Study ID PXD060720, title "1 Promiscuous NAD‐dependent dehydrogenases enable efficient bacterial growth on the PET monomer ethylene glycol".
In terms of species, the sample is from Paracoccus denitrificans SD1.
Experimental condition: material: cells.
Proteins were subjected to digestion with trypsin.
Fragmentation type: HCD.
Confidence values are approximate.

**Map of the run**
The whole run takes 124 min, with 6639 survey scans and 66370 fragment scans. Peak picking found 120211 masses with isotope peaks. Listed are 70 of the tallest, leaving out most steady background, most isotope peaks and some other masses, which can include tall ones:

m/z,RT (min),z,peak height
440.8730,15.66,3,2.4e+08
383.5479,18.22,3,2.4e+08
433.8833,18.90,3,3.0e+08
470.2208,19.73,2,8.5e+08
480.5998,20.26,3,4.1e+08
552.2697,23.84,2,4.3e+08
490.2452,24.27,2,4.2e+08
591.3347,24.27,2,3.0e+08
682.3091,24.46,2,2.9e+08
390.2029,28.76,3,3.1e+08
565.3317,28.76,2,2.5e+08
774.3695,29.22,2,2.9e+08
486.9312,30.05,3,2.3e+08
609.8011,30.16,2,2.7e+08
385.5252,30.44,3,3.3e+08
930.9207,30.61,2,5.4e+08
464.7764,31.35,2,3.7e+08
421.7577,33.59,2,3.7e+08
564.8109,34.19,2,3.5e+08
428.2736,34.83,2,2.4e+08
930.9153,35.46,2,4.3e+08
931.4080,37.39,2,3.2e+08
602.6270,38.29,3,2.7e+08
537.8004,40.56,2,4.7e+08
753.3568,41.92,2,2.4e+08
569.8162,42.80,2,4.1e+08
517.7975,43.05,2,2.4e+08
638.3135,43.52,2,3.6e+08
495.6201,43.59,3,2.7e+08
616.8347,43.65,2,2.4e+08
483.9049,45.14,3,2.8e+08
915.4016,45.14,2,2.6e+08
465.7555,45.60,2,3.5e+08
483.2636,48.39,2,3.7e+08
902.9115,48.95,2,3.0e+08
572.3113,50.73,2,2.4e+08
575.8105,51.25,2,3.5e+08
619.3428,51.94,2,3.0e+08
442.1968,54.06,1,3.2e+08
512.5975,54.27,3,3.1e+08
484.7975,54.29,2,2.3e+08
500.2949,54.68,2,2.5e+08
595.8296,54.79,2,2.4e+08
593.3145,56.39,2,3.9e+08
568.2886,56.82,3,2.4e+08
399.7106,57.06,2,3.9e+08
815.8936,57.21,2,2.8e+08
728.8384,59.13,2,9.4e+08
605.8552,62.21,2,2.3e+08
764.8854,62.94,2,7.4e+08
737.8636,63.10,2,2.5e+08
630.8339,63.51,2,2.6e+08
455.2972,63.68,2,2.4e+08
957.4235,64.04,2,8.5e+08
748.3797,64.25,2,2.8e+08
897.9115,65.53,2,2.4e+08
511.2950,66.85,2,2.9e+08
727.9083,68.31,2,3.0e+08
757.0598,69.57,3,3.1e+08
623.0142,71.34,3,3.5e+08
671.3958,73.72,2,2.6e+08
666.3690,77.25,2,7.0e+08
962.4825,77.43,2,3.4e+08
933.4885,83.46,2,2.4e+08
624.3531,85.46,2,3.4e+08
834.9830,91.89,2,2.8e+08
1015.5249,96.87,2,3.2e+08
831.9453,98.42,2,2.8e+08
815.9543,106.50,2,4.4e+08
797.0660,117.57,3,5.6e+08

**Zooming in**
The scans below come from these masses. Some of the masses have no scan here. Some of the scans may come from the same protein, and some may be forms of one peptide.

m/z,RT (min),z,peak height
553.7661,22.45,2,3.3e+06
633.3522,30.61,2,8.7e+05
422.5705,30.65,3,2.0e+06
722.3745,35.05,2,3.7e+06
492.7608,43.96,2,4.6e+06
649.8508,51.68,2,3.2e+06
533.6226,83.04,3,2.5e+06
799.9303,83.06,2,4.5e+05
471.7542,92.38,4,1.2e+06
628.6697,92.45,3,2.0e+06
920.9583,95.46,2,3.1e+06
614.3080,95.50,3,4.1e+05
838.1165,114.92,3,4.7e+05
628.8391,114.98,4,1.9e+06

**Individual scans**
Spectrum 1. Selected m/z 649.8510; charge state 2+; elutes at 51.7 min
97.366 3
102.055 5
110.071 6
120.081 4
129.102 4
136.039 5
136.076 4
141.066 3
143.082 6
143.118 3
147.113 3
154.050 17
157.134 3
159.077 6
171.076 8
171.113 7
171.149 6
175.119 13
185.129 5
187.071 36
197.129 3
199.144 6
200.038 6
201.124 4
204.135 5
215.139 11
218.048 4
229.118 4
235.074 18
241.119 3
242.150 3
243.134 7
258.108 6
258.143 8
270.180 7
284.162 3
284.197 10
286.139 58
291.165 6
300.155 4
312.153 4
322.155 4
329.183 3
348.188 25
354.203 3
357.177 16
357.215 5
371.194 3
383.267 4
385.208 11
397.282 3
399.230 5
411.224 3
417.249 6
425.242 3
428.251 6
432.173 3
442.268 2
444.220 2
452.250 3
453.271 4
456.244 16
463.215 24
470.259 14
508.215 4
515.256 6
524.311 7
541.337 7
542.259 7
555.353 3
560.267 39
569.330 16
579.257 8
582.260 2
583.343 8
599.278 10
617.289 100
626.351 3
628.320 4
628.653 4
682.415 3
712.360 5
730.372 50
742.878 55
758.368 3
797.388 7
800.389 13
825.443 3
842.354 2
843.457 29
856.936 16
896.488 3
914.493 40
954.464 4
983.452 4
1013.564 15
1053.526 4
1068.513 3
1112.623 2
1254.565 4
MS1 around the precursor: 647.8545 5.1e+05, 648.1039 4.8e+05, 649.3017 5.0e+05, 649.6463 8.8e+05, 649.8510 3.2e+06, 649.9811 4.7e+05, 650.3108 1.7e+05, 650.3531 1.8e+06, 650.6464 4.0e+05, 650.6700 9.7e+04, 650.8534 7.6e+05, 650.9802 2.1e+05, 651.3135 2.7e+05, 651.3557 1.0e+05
Fragment annotation:
ion	m/z
imm E	102.055
y1-18	129.102
int VA-28	143.118
y1	147.113
int AL-28	157.134
a2	159.077
int VA	171.113
int VV-28	171.149
int AL	185.129
b2	187.071
int VV	199.144
int EV-28	201.124
y2	204.135
int EV	229.118
a3	258.143
int VVA	270.180
int VAL	284.197
b3	286.139
y3	291.165
y4	348.188
y8-17^2	357.177
a4	357.215
int VVAL	383.267
b4	385.208
int VALL	397.282
a5	428.251
b5	456.244
y5	463.215
a6	541.337
y6-18	542.259
y6	560.267
b6	569.330
y7-18	599.278
y7	617.289
b7	682.415
y8-18	712.360
y8	730.372
y9-18	825.443
y9	843.457
y10-18	896.488
y10	914.493
y11	1013.564
y12	1112.623
Peptide: GEVVALLGPN[+0.9840]GSGK [0.99]

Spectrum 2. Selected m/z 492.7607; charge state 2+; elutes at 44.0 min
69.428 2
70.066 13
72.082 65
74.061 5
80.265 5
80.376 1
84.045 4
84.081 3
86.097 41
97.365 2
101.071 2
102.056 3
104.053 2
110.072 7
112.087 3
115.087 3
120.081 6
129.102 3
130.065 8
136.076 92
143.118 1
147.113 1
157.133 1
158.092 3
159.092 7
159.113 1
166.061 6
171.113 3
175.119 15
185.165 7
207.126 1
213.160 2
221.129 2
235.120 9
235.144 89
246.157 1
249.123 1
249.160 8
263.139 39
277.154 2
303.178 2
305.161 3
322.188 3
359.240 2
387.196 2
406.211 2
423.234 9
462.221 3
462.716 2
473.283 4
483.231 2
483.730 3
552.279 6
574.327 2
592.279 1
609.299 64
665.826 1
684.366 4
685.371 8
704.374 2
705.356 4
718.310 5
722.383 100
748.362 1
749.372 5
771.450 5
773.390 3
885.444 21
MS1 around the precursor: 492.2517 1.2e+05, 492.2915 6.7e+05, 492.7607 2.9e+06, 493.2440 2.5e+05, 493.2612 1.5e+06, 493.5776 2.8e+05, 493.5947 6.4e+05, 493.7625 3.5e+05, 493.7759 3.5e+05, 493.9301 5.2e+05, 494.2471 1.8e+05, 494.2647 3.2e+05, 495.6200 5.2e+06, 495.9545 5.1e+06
Fragment annotation:
ion	m/z
imm V	72.082
imm T	74.061
imm E-18	84.045
imm L/I	86.097
imm E	102.056
imm R-17	112.087
imm F	120.081
imm Y	136.076
int LG-28	143.118
y1-17	158.092
int LG	171.113
y1	175.119
int TF-28	221.129
a2	235.144
int TF	249.123
int YL-28	249.160
b2	263.139
int YL	277.154
y2-17	305.161
y2	322.188
y3-17	406.211
y3	423.234
y4	552.279
y5	609.299
y6-18	704.374
y6-17	705.356
y6	722.383
y7	885.444
Peptide: VYLGETFR [0.99]

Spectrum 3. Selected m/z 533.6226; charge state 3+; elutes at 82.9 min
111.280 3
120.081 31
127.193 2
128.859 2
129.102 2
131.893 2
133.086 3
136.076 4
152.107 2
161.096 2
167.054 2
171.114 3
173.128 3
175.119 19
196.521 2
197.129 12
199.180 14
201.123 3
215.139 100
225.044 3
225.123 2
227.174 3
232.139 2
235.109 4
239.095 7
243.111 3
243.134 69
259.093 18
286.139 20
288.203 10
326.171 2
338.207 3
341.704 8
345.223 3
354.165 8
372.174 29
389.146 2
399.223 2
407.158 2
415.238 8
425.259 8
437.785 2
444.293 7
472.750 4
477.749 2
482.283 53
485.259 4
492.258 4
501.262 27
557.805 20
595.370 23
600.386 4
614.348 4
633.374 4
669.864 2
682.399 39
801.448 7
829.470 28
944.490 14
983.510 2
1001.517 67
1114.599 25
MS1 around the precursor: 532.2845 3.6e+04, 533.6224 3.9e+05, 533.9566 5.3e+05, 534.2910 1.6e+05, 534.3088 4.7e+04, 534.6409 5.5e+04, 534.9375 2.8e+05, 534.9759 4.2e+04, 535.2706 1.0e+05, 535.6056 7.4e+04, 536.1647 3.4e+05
Fragment annotation:
ion	m/z
imm F	120.081
int LG	171.114
int SI-28	173.128
y1	175.119
int LL-28	199.180
int SI	201.123
a2	215.139
b2-18	225.123
int LL	227.174
int FS	235.109
b2	243.134
int EE	259.093
int LGD	286.139
y2	288.203
y6^2	341.704
b3-18	354.165
b3	372.174
int LLGD	399.223
int GDFS	407.158
y7^2	415.238
y3	425.259
y8^2	472.750
y4	482.283
b4	485.259
y9-18^2	492.258
y9^2	501.262
y10^2	557.805
y5	595.370
y11^2	614.348
y12-18^2	669.864
y6	682.399
y7	829.470
y8	944.490
y9-18	983.510
y9	1001.517
y10	1114.599
Peptide: LEELLGDFSIGHLR [0.99]

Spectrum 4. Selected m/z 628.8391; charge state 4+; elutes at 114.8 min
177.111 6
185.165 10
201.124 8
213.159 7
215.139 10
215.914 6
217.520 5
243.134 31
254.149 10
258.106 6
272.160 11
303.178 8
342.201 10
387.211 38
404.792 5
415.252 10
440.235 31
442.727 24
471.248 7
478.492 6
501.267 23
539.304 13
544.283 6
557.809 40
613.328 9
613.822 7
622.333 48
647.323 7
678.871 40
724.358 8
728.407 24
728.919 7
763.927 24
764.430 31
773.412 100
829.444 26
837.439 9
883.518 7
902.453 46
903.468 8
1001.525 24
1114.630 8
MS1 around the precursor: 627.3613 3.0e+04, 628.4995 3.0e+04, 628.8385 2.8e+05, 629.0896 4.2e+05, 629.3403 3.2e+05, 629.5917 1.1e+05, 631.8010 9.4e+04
Fragment annotation:
ion	m/z
int VL-28	185.165
int TV	201.124
int VL	213.159
int LT	215.139
int LE	243.134
b3-18	254.149
int EQ	258.106
b3	272.160
y2	303.178
int VLE	342.201
y6^2	387.211
y3	440.235
y7-18^2	442.727
int ELVE	471.248
y8^2	501.267
y4	539.304
y9^2	557.809
y10-18^2	613.328
y10-17^2	613.822
y10^2	622.333
y11^2	678.871
b7-18	724.358
y12^2	728.407
y13^2	763.927
y13^2+i	764.430
y6	773.412
y14^2	829.444
b8-18	837.439
y7	902.453
y8	1001.525
Peptide: GLTVEQNIMAVLELVEPHVHQR [0.99]

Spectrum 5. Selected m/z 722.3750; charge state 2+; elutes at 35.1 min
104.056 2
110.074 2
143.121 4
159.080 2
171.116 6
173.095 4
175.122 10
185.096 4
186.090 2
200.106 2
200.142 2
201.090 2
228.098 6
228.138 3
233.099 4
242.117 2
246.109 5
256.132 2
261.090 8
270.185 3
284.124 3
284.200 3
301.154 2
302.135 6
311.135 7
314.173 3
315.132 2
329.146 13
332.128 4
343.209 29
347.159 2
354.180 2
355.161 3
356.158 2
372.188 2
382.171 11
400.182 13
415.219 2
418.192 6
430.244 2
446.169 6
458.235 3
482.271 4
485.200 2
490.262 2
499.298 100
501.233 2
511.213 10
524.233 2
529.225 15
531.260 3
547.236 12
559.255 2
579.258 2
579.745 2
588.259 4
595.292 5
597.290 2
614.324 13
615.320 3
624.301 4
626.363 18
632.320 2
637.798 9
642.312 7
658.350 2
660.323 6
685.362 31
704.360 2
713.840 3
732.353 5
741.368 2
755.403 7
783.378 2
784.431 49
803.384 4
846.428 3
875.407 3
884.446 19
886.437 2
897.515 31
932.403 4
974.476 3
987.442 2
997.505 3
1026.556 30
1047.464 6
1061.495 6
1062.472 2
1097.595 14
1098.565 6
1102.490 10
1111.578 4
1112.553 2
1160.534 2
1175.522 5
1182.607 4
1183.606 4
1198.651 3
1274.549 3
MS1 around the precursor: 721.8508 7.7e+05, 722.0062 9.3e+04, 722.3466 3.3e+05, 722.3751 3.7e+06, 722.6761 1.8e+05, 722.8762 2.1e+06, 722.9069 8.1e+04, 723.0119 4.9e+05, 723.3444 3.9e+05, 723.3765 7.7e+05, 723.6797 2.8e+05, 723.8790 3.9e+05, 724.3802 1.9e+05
Fragment annotation:
ion	m/z
b3-18	228.098
b3	246.109
int ADP	284.124
int TAE	302.135
int AEI	314.173
b4-18	329.146
b4	347.159
b5-18	400.182
int TAEI	415.219
b5	418.192
y4-17	482.271
y4	499.298
b6-18	529.225
b6	547.236
y5	614.324
b7-18	642.312
b7	660.323
y6	685.362
b8-18	741.368
y7	784.431
y8	897.515
y9	1026.556
y10	1097.595
y11	1198.651
Peptide: SGTTAEIVADPQVR [0.99]

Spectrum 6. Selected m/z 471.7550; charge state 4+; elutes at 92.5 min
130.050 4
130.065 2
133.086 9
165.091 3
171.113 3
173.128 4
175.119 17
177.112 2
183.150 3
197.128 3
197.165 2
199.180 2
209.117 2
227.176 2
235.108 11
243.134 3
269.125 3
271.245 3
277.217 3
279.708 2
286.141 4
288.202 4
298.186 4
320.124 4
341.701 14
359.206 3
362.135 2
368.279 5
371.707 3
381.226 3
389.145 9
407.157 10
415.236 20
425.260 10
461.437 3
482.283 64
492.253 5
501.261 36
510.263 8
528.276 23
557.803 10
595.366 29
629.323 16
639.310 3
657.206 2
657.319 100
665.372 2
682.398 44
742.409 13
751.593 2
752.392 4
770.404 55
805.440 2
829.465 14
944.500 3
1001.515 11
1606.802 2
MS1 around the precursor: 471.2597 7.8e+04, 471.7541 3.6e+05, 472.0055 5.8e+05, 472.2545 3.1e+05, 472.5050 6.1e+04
Against scan 3, this peptide measures about 285.14 Da heavier. The peaks in common include scan 3's y6, y6^2, y7, y7^2, y8, y9, y9^2 and y10^2. Shifted by that mass: that scan's b2 to 528.276 (b4 here), b3 to 657.319 (b5 here), b4 to 770.404 (b6 here).
Fragment annotation:
ion	m/z
int LG	171.113
y1	175.119
int LL-28	199.180
int LL	227.176
int FS	235.108
int LE	243.134
b2-17	269.125
int LGD	286.141
y2	288.202
y5^2	298.186
int GDF	320.124
y6^2	341.701
b3-18	381.226
int GDFS	407.157
y7^2	415.236
y3	425.260
y4	482.283
y9-18^2	492.253
y9^2	501.261
b4-18	510.263
b4	528.276
y10^2	557.803
y5	595.366
a5	629.323
b5-18	639.310
b5	657.319
y6-17	665.372
y6	682.398
a6	742.409
b6-18	752.392
b6	770.404
y7	829.465
y8	944.500
y9	1001.515
Peptide: ERLEELLGDFSIGHLR [0.99]

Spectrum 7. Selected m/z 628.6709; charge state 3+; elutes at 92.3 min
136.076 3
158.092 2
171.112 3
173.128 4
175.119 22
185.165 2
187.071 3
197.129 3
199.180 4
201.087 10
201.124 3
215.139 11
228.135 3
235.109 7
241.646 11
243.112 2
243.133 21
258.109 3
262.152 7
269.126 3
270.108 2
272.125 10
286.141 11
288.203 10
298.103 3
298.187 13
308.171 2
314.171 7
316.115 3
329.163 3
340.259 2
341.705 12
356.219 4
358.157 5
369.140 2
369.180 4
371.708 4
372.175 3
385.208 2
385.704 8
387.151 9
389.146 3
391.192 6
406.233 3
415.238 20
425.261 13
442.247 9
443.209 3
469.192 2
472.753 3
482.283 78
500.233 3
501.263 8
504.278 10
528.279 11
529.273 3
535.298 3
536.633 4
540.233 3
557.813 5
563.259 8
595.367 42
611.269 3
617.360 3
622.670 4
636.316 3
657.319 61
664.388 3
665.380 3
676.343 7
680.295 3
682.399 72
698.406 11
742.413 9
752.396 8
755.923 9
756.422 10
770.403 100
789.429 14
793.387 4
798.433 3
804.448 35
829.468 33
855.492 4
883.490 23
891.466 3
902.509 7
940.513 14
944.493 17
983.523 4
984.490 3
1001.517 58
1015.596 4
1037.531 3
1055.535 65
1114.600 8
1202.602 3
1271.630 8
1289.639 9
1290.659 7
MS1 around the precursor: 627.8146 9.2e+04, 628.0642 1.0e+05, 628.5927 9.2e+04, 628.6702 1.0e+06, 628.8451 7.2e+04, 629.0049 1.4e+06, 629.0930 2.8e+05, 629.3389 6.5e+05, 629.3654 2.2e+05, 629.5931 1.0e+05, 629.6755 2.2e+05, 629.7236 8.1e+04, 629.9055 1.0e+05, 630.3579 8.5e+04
The same neutral mass as scan 6, at another charge and at about the same time. Shared peaks include that scan's y5^2, y6, y6^2, y7, y7^2, y8, y9 and y9^2.
Fragment annotation:
ion	m/z
y1-17	158.092
int LG	171.112
int SI-28	173.128
y1	175.119
int SI	201.124
int LE-28	215.139
int FS	235.109
y4^2	241.646
int LE	243.133
b2-17	269.126
int LGD	286.141
y2	288.203
y5^2	298.187
int IGH	308.171
b5^2	329.163
y6^2	341.705
int ELL	356.219
int LEE	372.175
b6^2	385.704
y7-18^2	406.233
y7^2	415.238
y3	425.261
b7^2	442.247
y8^2	472.753
y4	482.283
y9^2	501.263
b4	528.279
y5	595.367
precursor-18^3	622.670
b11-18^2	636.316
b5	657.319
y6-18	664.388
y6	682.399
a6	742.413
b6-18	752.396
b6	770.403
y7	829.468
a7	855.492
b7	883.490
b8	940.513
y8	944.493
y9-17	984.490
y9	1001.517
b9-18	1037.531
b9	1055.535
y10	1114.600
b10	1202.602
b11-18	1271.630
b11	1289.639
Peptide: ERLEELLGDFSIGHLR [0.99]

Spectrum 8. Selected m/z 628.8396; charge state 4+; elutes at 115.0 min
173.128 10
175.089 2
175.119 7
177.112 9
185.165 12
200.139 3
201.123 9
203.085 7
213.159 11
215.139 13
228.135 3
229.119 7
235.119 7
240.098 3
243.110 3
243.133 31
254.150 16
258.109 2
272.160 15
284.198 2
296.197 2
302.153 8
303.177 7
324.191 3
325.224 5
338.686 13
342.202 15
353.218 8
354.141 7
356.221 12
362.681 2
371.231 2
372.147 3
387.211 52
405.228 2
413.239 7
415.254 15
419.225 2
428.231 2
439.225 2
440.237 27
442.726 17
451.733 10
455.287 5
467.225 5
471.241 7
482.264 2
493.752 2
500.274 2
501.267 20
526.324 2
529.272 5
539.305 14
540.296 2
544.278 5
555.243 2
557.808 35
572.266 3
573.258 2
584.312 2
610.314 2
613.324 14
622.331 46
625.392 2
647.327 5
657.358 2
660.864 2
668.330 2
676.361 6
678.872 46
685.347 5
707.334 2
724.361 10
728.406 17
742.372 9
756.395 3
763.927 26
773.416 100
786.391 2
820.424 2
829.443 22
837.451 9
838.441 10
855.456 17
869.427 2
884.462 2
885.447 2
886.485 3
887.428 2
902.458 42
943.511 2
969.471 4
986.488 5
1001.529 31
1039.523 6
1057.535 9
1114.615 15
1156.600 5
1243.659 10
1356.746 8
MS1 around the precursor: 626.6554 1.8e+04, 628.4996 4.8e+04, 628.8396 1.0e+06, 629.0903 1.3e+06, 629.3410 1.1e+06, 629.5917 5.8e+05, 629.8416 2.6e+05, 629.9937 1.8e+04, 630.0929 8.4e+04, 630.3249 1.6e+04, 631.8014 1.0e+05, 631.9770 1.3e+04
Same precursor as scan 4 and at about the same time. The peaks in common include that scan's y8, y8^2, y9^2, y10^2, y11^2, y12^2, y13^2 and y14^2.
Fragment annotation:
ion	m/z
int TV-28	173.128
int MA-28	175.089
y1	175.119
int VL-28	185.165
int NI-28	200.139
int TV	201.123
int MA	203.085
int VL	213.159
int LT	215.139
int NI	228.135
int VE	229.119
int PH	235.119
int EQ-18	240.098
int QN	243.110
int LE	243.133
b3-18	254.150
int EQ	258.109
b3	272.160
int AVL	284.198
int MAV	302.153
y2	303.177
int VLE-18	324.191
y5^2	338.686
int VLE	342.202
b4-18	353.218
b4	371.231
y6^2	387.211
int AVLE	413.239
y3	440.237
y7-18^2	442.726
y7^2	451.733
int VLEL	455.287
b5-18	482.264
b5	500.274
y8^2	501.267
y4	539.305
y9^2	557.808
b6-18	610.314
y10-18^2	613.324
y10^2	622.331
y5	676.361
y11^2	678.872
b7-18	724.361
y12^2	728.406
b7	742.372
y6-17	756.395
y13^2	763.927
y6	773.416
y14^2	829.443
b8-18	837.451
b8	855.456
y7	902.458
b9-17	969.471
b9	986.488
y8	1001.529
b10-18	1039.523
b10	1057.535
y9	1114.615
b11	1156.600
y10	1243.659
y11	1356.746
Peptide: GLTVEQNIMAVLELVEPHVHQR [0.99]

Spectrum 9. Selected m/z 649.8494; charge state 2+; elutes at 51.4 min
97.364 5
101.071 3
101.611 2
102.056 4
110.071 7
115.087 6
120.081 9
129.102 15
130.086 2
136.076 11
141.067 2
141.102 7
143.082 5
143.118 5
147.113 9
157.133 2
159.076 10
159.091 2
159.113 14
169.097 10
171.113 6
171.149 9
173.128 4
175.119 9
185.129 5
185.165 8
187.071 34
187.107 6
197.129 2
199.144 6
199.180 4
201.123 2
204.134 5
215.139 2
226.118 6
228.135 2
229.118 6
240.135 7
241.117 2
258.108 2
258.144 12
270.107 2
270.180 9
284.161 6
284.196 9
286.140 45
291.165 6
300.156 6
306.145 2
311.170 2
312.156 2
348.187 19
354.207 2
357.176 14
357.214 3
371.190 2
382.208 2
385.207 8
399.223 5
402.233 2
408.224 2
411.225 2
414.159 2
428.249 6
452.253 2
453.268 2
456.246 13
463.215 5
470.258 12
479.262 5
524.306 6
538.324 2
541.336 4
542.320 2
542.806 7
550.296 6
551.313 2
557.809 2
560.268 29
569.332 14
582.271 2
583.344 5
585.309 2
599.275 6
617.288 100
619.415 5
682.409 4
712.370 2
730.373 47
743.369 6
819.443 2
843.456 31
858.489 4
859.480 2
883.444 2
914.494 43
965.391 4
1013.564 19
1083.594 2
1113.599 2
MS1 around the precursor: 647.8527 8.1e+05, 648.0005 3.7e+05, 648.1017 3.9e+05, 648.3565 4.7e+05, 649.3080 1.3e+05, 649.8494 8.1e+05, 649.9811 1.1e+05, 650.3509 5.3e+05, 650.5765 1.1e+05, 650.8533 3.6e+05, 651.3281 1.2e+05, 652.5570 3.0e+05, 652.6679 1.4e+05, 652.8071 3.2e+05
Same precursor as scan 1 and at about the same time. The peaks in common include that scan's y4, y5, y6, y7, y8, y9, y10 and y11.
Fragment annotation:
ion	m/z
imm E	102.056
y1-18	129.102
y1-17	130.086
int VA-28	143.118
y1	147.113
int AL-28	157.133
a2	159.076
int VA	171.113
int VV-28	171.149
int AL	185.129
b2	187.071
y2-17	187.107
int VV	199.144
int EV-28	201.123
y2	204.134
int EV	229.118
a3	258.144
int GPN[+0.9840]	270.107
int VVA	270.180
int VAL	284.196
b3	286.140
y3	291.165
y4	348.187
y8-17^2	357.176
a4	357.214
b4	385.207
int EVVA	399.223
int PN[+0.9840]GSG	414.159
a5	428.249
b5	456.246
y5	463.215
a6	541.336
b6-18	551.313
y6	560.268
b6	569.332
y7-18	599.275
y7	617.288
b7	682.409
y8	730.373
y9	843.456
y10	914.494
y11	1013.564
Peptide: GEVVALLGPN[+0.9840]GSGK [0.99]

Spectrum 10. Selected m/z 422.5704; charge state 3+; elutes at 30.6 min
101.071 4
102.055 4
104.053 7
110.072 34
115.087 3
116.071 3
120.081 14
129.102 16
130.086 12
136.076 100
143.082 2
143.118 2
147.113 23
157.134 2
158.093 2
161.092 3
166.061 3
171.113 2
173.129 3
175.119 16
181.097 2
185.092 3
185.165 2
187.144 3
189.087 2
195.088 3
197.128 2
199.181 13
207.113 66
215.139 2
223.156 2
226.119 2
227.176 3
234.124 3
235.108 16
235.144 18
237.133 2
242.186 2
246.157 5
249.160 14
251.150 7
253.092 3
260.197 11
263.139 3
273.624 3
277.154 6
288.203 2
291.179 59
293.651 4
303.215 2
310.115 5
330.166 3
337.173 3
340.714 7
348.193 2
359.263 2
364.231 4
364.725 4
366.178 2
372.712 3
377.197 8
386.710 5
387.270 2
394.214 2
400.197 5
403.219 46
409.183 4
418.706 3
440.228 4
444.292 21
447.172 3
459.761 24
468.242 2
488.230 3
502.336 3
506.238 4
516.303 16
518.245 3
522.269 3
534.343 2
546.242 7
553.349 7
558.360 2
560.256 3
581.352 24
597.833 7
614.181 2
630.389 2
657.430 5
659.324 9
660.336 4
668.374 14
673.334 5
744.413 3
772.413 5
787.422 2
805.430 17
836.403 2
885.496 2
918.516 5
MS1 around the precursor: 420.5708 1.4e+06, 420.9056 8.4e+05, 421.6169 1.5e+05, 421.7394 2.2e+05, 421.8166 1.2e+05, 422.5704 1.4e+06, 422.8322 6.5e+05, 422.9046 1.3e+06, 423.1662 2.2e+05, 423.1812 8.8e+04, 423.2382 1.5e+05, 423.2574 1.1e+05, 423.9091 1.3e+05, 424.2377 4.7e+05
Fragment annotation:
ion	m/z
imm H	110.072
y1-18	129.102
y1-17	130.086
imm Y	136.076
y1	147.113
int GH	195.088
int IL-28	199.181
a2	207.113
int LH-28	223.156
int IL	227.176
b2	235.108
int HV	237.133
y2-18	242.186
int YI-28	249.160
int LH	251.150
int HD	253.092
y2	260.197
int YI	277.154
int HDG	310.115
b3	348.193
y3	359.263
int ILH	364.231
int LHD	366.178
y7-18^2	394.214
y7^2	403.219
int DGHV	409.183
int HDGH	447.172
y8^2	459.761
y9^2	516.303
y5	553.349
y10^2	597.833
y6	668.374
y7-18	787.422
y7	805.430
y8	918.516
Peptide: AYILHDGHVLK [0.99]

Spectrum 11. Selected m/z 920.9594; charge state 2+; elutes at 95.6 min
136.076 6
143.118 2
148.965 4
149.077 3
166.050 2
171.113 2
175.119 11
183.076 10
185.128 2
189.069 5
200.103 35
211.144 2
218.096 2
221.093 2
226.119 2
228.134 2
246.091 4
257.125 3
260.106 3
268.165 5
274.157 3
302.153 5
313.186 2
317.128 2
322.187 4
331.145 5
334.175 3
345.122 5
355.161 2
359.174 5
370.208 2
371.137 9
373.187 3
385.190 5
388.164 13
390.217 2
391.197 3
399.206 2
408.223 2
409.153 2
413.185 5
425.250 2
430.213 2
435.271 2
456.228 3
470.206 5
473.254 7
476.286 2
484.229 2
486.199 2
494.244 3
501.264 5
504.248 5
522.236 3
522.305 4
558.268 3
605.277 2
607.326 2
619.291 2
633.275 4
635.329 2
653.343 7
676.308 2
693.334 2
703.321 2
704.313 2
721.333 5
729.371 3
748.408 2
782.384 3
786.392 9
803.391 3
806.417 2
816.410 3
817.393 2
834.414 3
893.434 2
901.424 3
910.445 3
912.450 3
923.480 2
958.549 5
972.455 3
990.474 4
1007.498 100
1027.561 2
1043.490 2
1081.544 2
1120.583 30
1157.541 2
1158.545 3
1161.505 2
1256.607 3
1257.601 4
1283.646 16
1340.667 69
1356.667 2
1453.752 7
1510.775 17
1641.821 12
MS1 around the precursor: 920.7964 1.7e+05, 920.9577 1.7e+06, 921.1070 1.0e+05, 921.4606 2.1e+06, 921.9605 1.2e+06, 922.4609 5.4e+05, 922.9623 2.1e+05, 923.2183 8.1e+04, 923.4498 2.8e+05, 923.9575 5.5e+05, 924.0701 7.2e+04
Fragment annotation:
ion	m/z
imm Y	136.076
int GI-28	143.118
int GI	171.113
y1	175.119
b2-17	183.076
int MG	189.069
b2	200.103
int LP	211.144
int GY	221.093
int PQ	226.119
int GIG	228.134
int QM	260.106
int MGI	302.153
int QMG	317.128
y2	322.187
b3	331.145
int IGY	334.175
int PQE	355.161
int MGIG	359.174
b4-17	371.137
b4	388.164
int GIGY	391.197
int QMGI	430.213
y3	435.271
int PQEM	486.199
y8^2	504.248
y4	522.305
b6	558.268
y5-18	635.329
y5	653.343
a7	693.334
b7-18	703.321
b7-17	704.313
b7	721.333
y6	782.384
a8	806.417
b8-18	816.410
b8-17	817.393
b8	834.414
y7	910.445
precursor-17^2	912.450
y8-17	990.474
y8	1007.498
y9	1120.583
y10	1283.646
y11	1340.667
y12	1453.752
y13	1510.775
y14	1641.821
Peptide: AQMGIGYLPQEMSIFR [0.99]

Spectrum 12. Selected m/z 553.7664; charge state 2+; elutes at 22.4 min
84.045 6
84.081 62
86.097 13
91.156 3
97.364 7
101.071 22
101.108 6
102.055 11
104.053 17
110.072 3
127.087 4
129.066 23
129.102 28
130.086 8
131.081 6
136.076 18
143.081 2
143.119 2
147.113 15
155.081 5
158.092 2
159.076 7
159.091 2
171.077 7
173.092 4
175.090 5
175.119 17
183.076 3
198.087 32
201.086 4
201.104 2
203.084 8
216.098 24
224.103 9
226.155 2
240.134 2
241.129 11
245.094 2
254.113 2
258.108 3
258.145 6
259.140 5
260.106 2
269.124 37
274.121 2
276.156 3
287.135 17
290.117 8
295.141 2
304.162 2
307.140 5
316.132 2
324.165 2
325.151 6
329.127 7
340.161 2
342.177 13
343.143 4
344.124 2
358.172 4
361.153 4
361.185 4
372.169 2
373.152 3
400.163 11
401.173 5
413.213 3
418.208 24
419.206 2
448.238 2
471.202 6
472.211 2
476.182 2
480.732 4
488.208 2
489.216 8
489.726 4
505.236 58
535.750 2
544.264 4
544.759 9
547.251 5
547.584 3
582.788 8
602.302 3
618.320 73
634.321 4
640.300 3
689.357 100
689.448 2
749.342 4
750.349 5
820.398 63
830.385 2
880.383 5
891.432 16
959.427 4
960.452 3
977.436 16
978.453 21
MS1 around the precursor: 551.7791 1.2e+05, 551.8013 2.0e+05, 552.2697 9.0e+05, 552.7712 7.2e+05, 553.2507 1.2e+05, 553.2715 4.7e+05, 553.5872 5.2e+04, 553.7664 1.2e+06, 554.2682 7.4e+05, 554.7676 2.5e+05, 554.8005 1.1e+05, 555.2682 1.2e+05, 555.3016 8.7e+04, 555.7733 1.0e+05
Fragment annotation:
ion	m/z
imm E-18	84.045
imm L/I	86.097
a2	101.071
imm E	102.055
imm M	104.053
b2	129.066
int AS-28	131.081
y1-17	158.092
int AS	159.076
int AM-28	175.090
y1	175.119
b3-18	198.087
int AM	203.084
b3	216.098
int LSG-18	240.134
int LSG	258.145
a4	259.140
b4-18	269.124
int AMA	274.121
b4	287.135
int SAM	290.117
y2	304.162
int ASAM	361.153
y3	361.185
b5-18	400.163
y4	418.208
b6-18	471.202
y10-18^2	480.732
y5-17	488.208
b6	489.216
y5	505.236
precursor-18^2	544.759
b7	602.302
y6	618.320
y7	689.357
y8	820.398
y9	891.432
y10-18	960.452
Peptide: GASAMALSGGER [0.99]
Probable second peptide in the scan: KPMDWTAEK (2+, m/z 553.27): y1 147.113, b2 226.155, y2 276.156, y4 448.238, y5 634.321, y6 749.342, b7 830.385, y7 880.383, b8 959.427, y8 977.436

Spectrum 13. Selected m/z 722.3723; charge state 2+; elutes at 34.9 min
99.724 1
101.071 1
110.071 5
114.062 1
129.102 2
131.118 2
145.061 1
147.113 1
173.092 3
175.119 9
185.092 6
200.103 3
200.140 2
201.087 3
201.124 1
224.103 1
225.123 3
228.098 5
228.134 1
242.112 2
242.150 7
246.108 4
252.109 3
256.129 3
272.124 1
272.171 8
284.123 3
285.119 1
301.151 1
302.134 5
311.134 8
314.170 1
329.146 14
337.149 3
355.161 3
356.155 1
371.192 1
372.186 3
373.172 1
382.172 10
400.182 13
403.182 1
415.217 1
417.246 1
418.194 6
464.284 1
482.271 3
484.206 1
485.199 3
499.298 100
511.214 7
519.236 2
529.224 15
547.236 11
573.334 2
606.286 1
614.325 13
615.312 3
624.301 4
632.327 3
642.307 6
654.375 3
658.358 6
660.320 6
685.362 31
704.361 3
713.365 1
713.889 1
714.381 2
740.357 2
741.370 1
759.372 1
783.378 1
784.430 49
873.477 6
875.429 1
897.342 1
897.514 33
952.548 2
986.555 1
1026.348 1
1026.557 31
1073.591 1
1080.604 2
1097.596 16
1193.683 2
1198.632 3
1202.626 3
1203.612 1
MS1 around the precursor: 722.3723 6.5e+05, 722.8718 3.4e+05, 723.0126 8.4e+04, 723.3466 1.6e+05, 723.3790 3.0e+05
Same precursor as scan 5 and at about the same time. Recurring here: scan 5's y4, y5, y6, y7, y8, y9, y10 and y11.
Fragment annotation:
ion	m/z
imm Q	101.071
b2	145.061
int TA	173.092
y1	175.119
int QV-28	200.140
int AE	201.087
b3-18	228.098
int QV	228.134
b3	246.108
int ADP	284.123
int TAE	302.134
int AEI	314.170
b4-18	329.146
b5-18	400.182
int TTAE	403.182
int TAEI	415.217
b5	418.194
y4-17	482.271
y4	499.298
b6-18	529.224
b6	547.236
y5	614.325
a7	632.327
b7-18	642.307
b7	660.320
y6	685.362
precursor-18^2	713.365
y7	784.430
y8	897.514
y9	1026.557
y10	1097.596
y11	1198.632
Peptide: SGTTAEIVADPQVR [0.99]

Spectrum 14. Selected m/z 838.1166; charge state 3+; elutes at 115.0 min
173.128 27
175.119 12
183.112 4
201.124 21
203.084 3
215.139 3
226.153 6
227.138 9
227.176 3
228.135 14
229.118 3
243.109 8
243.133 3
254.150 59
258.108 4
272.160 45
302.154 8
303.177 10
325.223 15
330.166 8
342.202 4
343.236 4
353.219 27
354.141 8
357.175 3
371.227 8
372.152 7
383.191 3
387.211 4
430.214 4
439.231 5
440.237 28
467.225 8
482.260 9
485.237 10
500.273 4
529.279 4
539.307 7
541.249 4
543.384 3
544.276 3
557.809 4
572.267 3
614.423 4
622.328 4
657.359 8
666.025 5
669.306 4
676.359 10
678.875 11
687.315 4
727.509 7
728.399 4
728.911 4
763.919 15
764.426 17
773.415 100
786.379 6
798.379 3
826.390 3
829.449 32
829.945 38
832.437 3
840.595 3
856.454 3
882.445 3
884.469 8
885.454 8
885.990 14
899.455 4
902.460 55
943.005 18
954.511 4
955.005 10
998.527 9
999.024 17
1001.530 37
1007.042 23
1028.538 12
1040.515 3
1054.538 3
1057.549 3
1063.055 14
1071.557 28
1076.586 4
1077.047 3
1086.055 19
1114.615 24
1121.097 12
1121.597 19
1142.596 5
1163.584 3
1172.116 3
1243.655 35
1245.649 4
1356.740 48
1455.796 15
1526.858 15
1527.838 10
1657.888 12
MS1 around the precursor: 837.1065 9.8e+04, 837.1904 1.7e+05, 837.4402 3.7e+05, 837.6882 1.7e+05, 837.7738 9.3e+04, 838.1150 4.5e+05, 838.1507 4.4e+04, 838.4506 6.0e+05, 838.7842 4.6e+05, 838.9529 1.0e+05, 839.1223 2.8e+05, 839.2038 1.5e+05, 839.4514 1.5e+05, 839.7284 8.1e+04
Same neutral mass as scan 4, at another charge and at about the same time. The peaks in common include that scan's y7, y8, y9^2, y10^2, y11^2, y12^2, y13^2 and y14^2.
Fragment annotation:
ion	m/z
int TV-28	173.128
y1	175.119
int TV-18	183.112
int TV	201.124
int MA	203.084
int LT	215.139
int NI	228.135
int VE	229.118
int QN	243.109
int LE	243.133
b3-18	254.150
int EQ	258.108
b3	272.160
int MAV	302.154
y2	303.177
y5-17^2	330.166
int VLE	342.202
a4	343.236
b4-18	353.219
int EQN-18	354.141
int VEQ	357.175
b4	371.227
int EQN	372.152
y6^2	387.211
int NIMA	430.214
y3	440.237
b5-18	482.260
int EQNI	485.237
b5	500.273
y4	539.307
y9^2	557.809
y10^2	622.328
y5	676.359
y11^2	678.875
y12^2	728.399
y13^2	763.919
y13^2+i	764.426
y6	773.415
y14^2	829.449
y14^2+i	829.945
precursor-17^3	832.437
y15^2	885.990
y7	902.460
y16^2	943.005
y17-17^2	998.527
y17-17^2+i	999.024
y8	1001.530
y17^2	1007.042
b19-17^2	1028.538
b10-17	1040.515
b10	1057.549
y18-17^2	1063.055
y18^2	1071.557
y9	1114.615
y19^2	1121.097
y19^2+i	1121.597
y10	1243.655
y11	1356.740
y12	1455.796
y13	1526.858
y14	1657.888
Peptide: GLTVEQNIMAVLELVEPHVHQR [0.99]

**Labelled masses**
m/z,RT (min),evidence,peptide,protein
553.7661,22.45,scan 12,GASAMALSGGER,Lipopolysaccharide export system ATP-binding protein LptB (A1B598)
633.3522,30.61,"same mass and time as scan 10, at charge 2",AYILHDGHVLK,Lipopolysaccharide export system ATP-binding protein LptB (A1B598)
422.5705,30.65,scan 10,AYILHDGHVLK,Lipopolysaccharide export system ATP-binding protein LptB (A1B598)
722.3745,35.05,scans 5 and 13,SGTTAEIVADPQVR,Lipopolysaccharide export system ATP-binding protein LptB (A1B598)
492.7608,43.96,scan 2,VYLGETFR,Lipopolysaccharide export system ATP-binding protein LptB (A1B598)
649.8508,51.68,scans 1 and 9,GEVVALLGPN[+0.9840]GSGK,Lipopolysaccharide export system ATP-binding protein LptB (A1B598)
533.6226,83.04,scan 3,LEELLGDFSIGHLR,Lipopolysaccharide export system ATP-binding protein LptB (A1B598)
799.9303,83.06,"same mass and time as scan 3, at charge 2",LEELLGDFSIGHLR,Lipopolysaccharide export system ATP-binding protein LptB (A1B598)
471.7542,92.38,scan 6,ERLEELLGDFSIGHLR,Lipopolysaccharide export system ATP-binding protein LptB (A1B598)
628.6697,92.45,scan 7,ERLEELLGDFSIGHLR,Lipopolysaccharide export system ATP-binding protein LptB (A1B598)
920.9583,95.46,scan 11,AQMGIGYLPQEMSIFR,Lipopolysaccharide export system ATP-binding protein LptB (A1B598)
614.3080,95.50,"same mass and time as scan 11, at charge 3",AQMGIGYLPQEMSIFR,Lipopolysaccharide export system ATP-binding protein LptB (A1B598)
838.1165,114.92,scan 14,GLTVEQNIMAVLELVEPHVHQR,Lipopolysaccharide export system ATP-binding protein LptB (A1B598)
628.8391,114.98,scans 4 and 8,GLTVEQNIMAVLELVEPHVHQR,Lipopolysaccharide export system ATP-binding protein LptB (A1B598)

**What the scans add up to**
- Scans 1, 2, 3, 4, 5, 6, 7, 8, 9, 10, 11, 12, 13 and 14: 9 peptides of Lipopolysaccharide export system ATP-binding protein LptB (Pden_2605, A1B598). These scans cover residues 32-45, 79-116, 118-145, 209-233 and 235-242 of its 244 residues.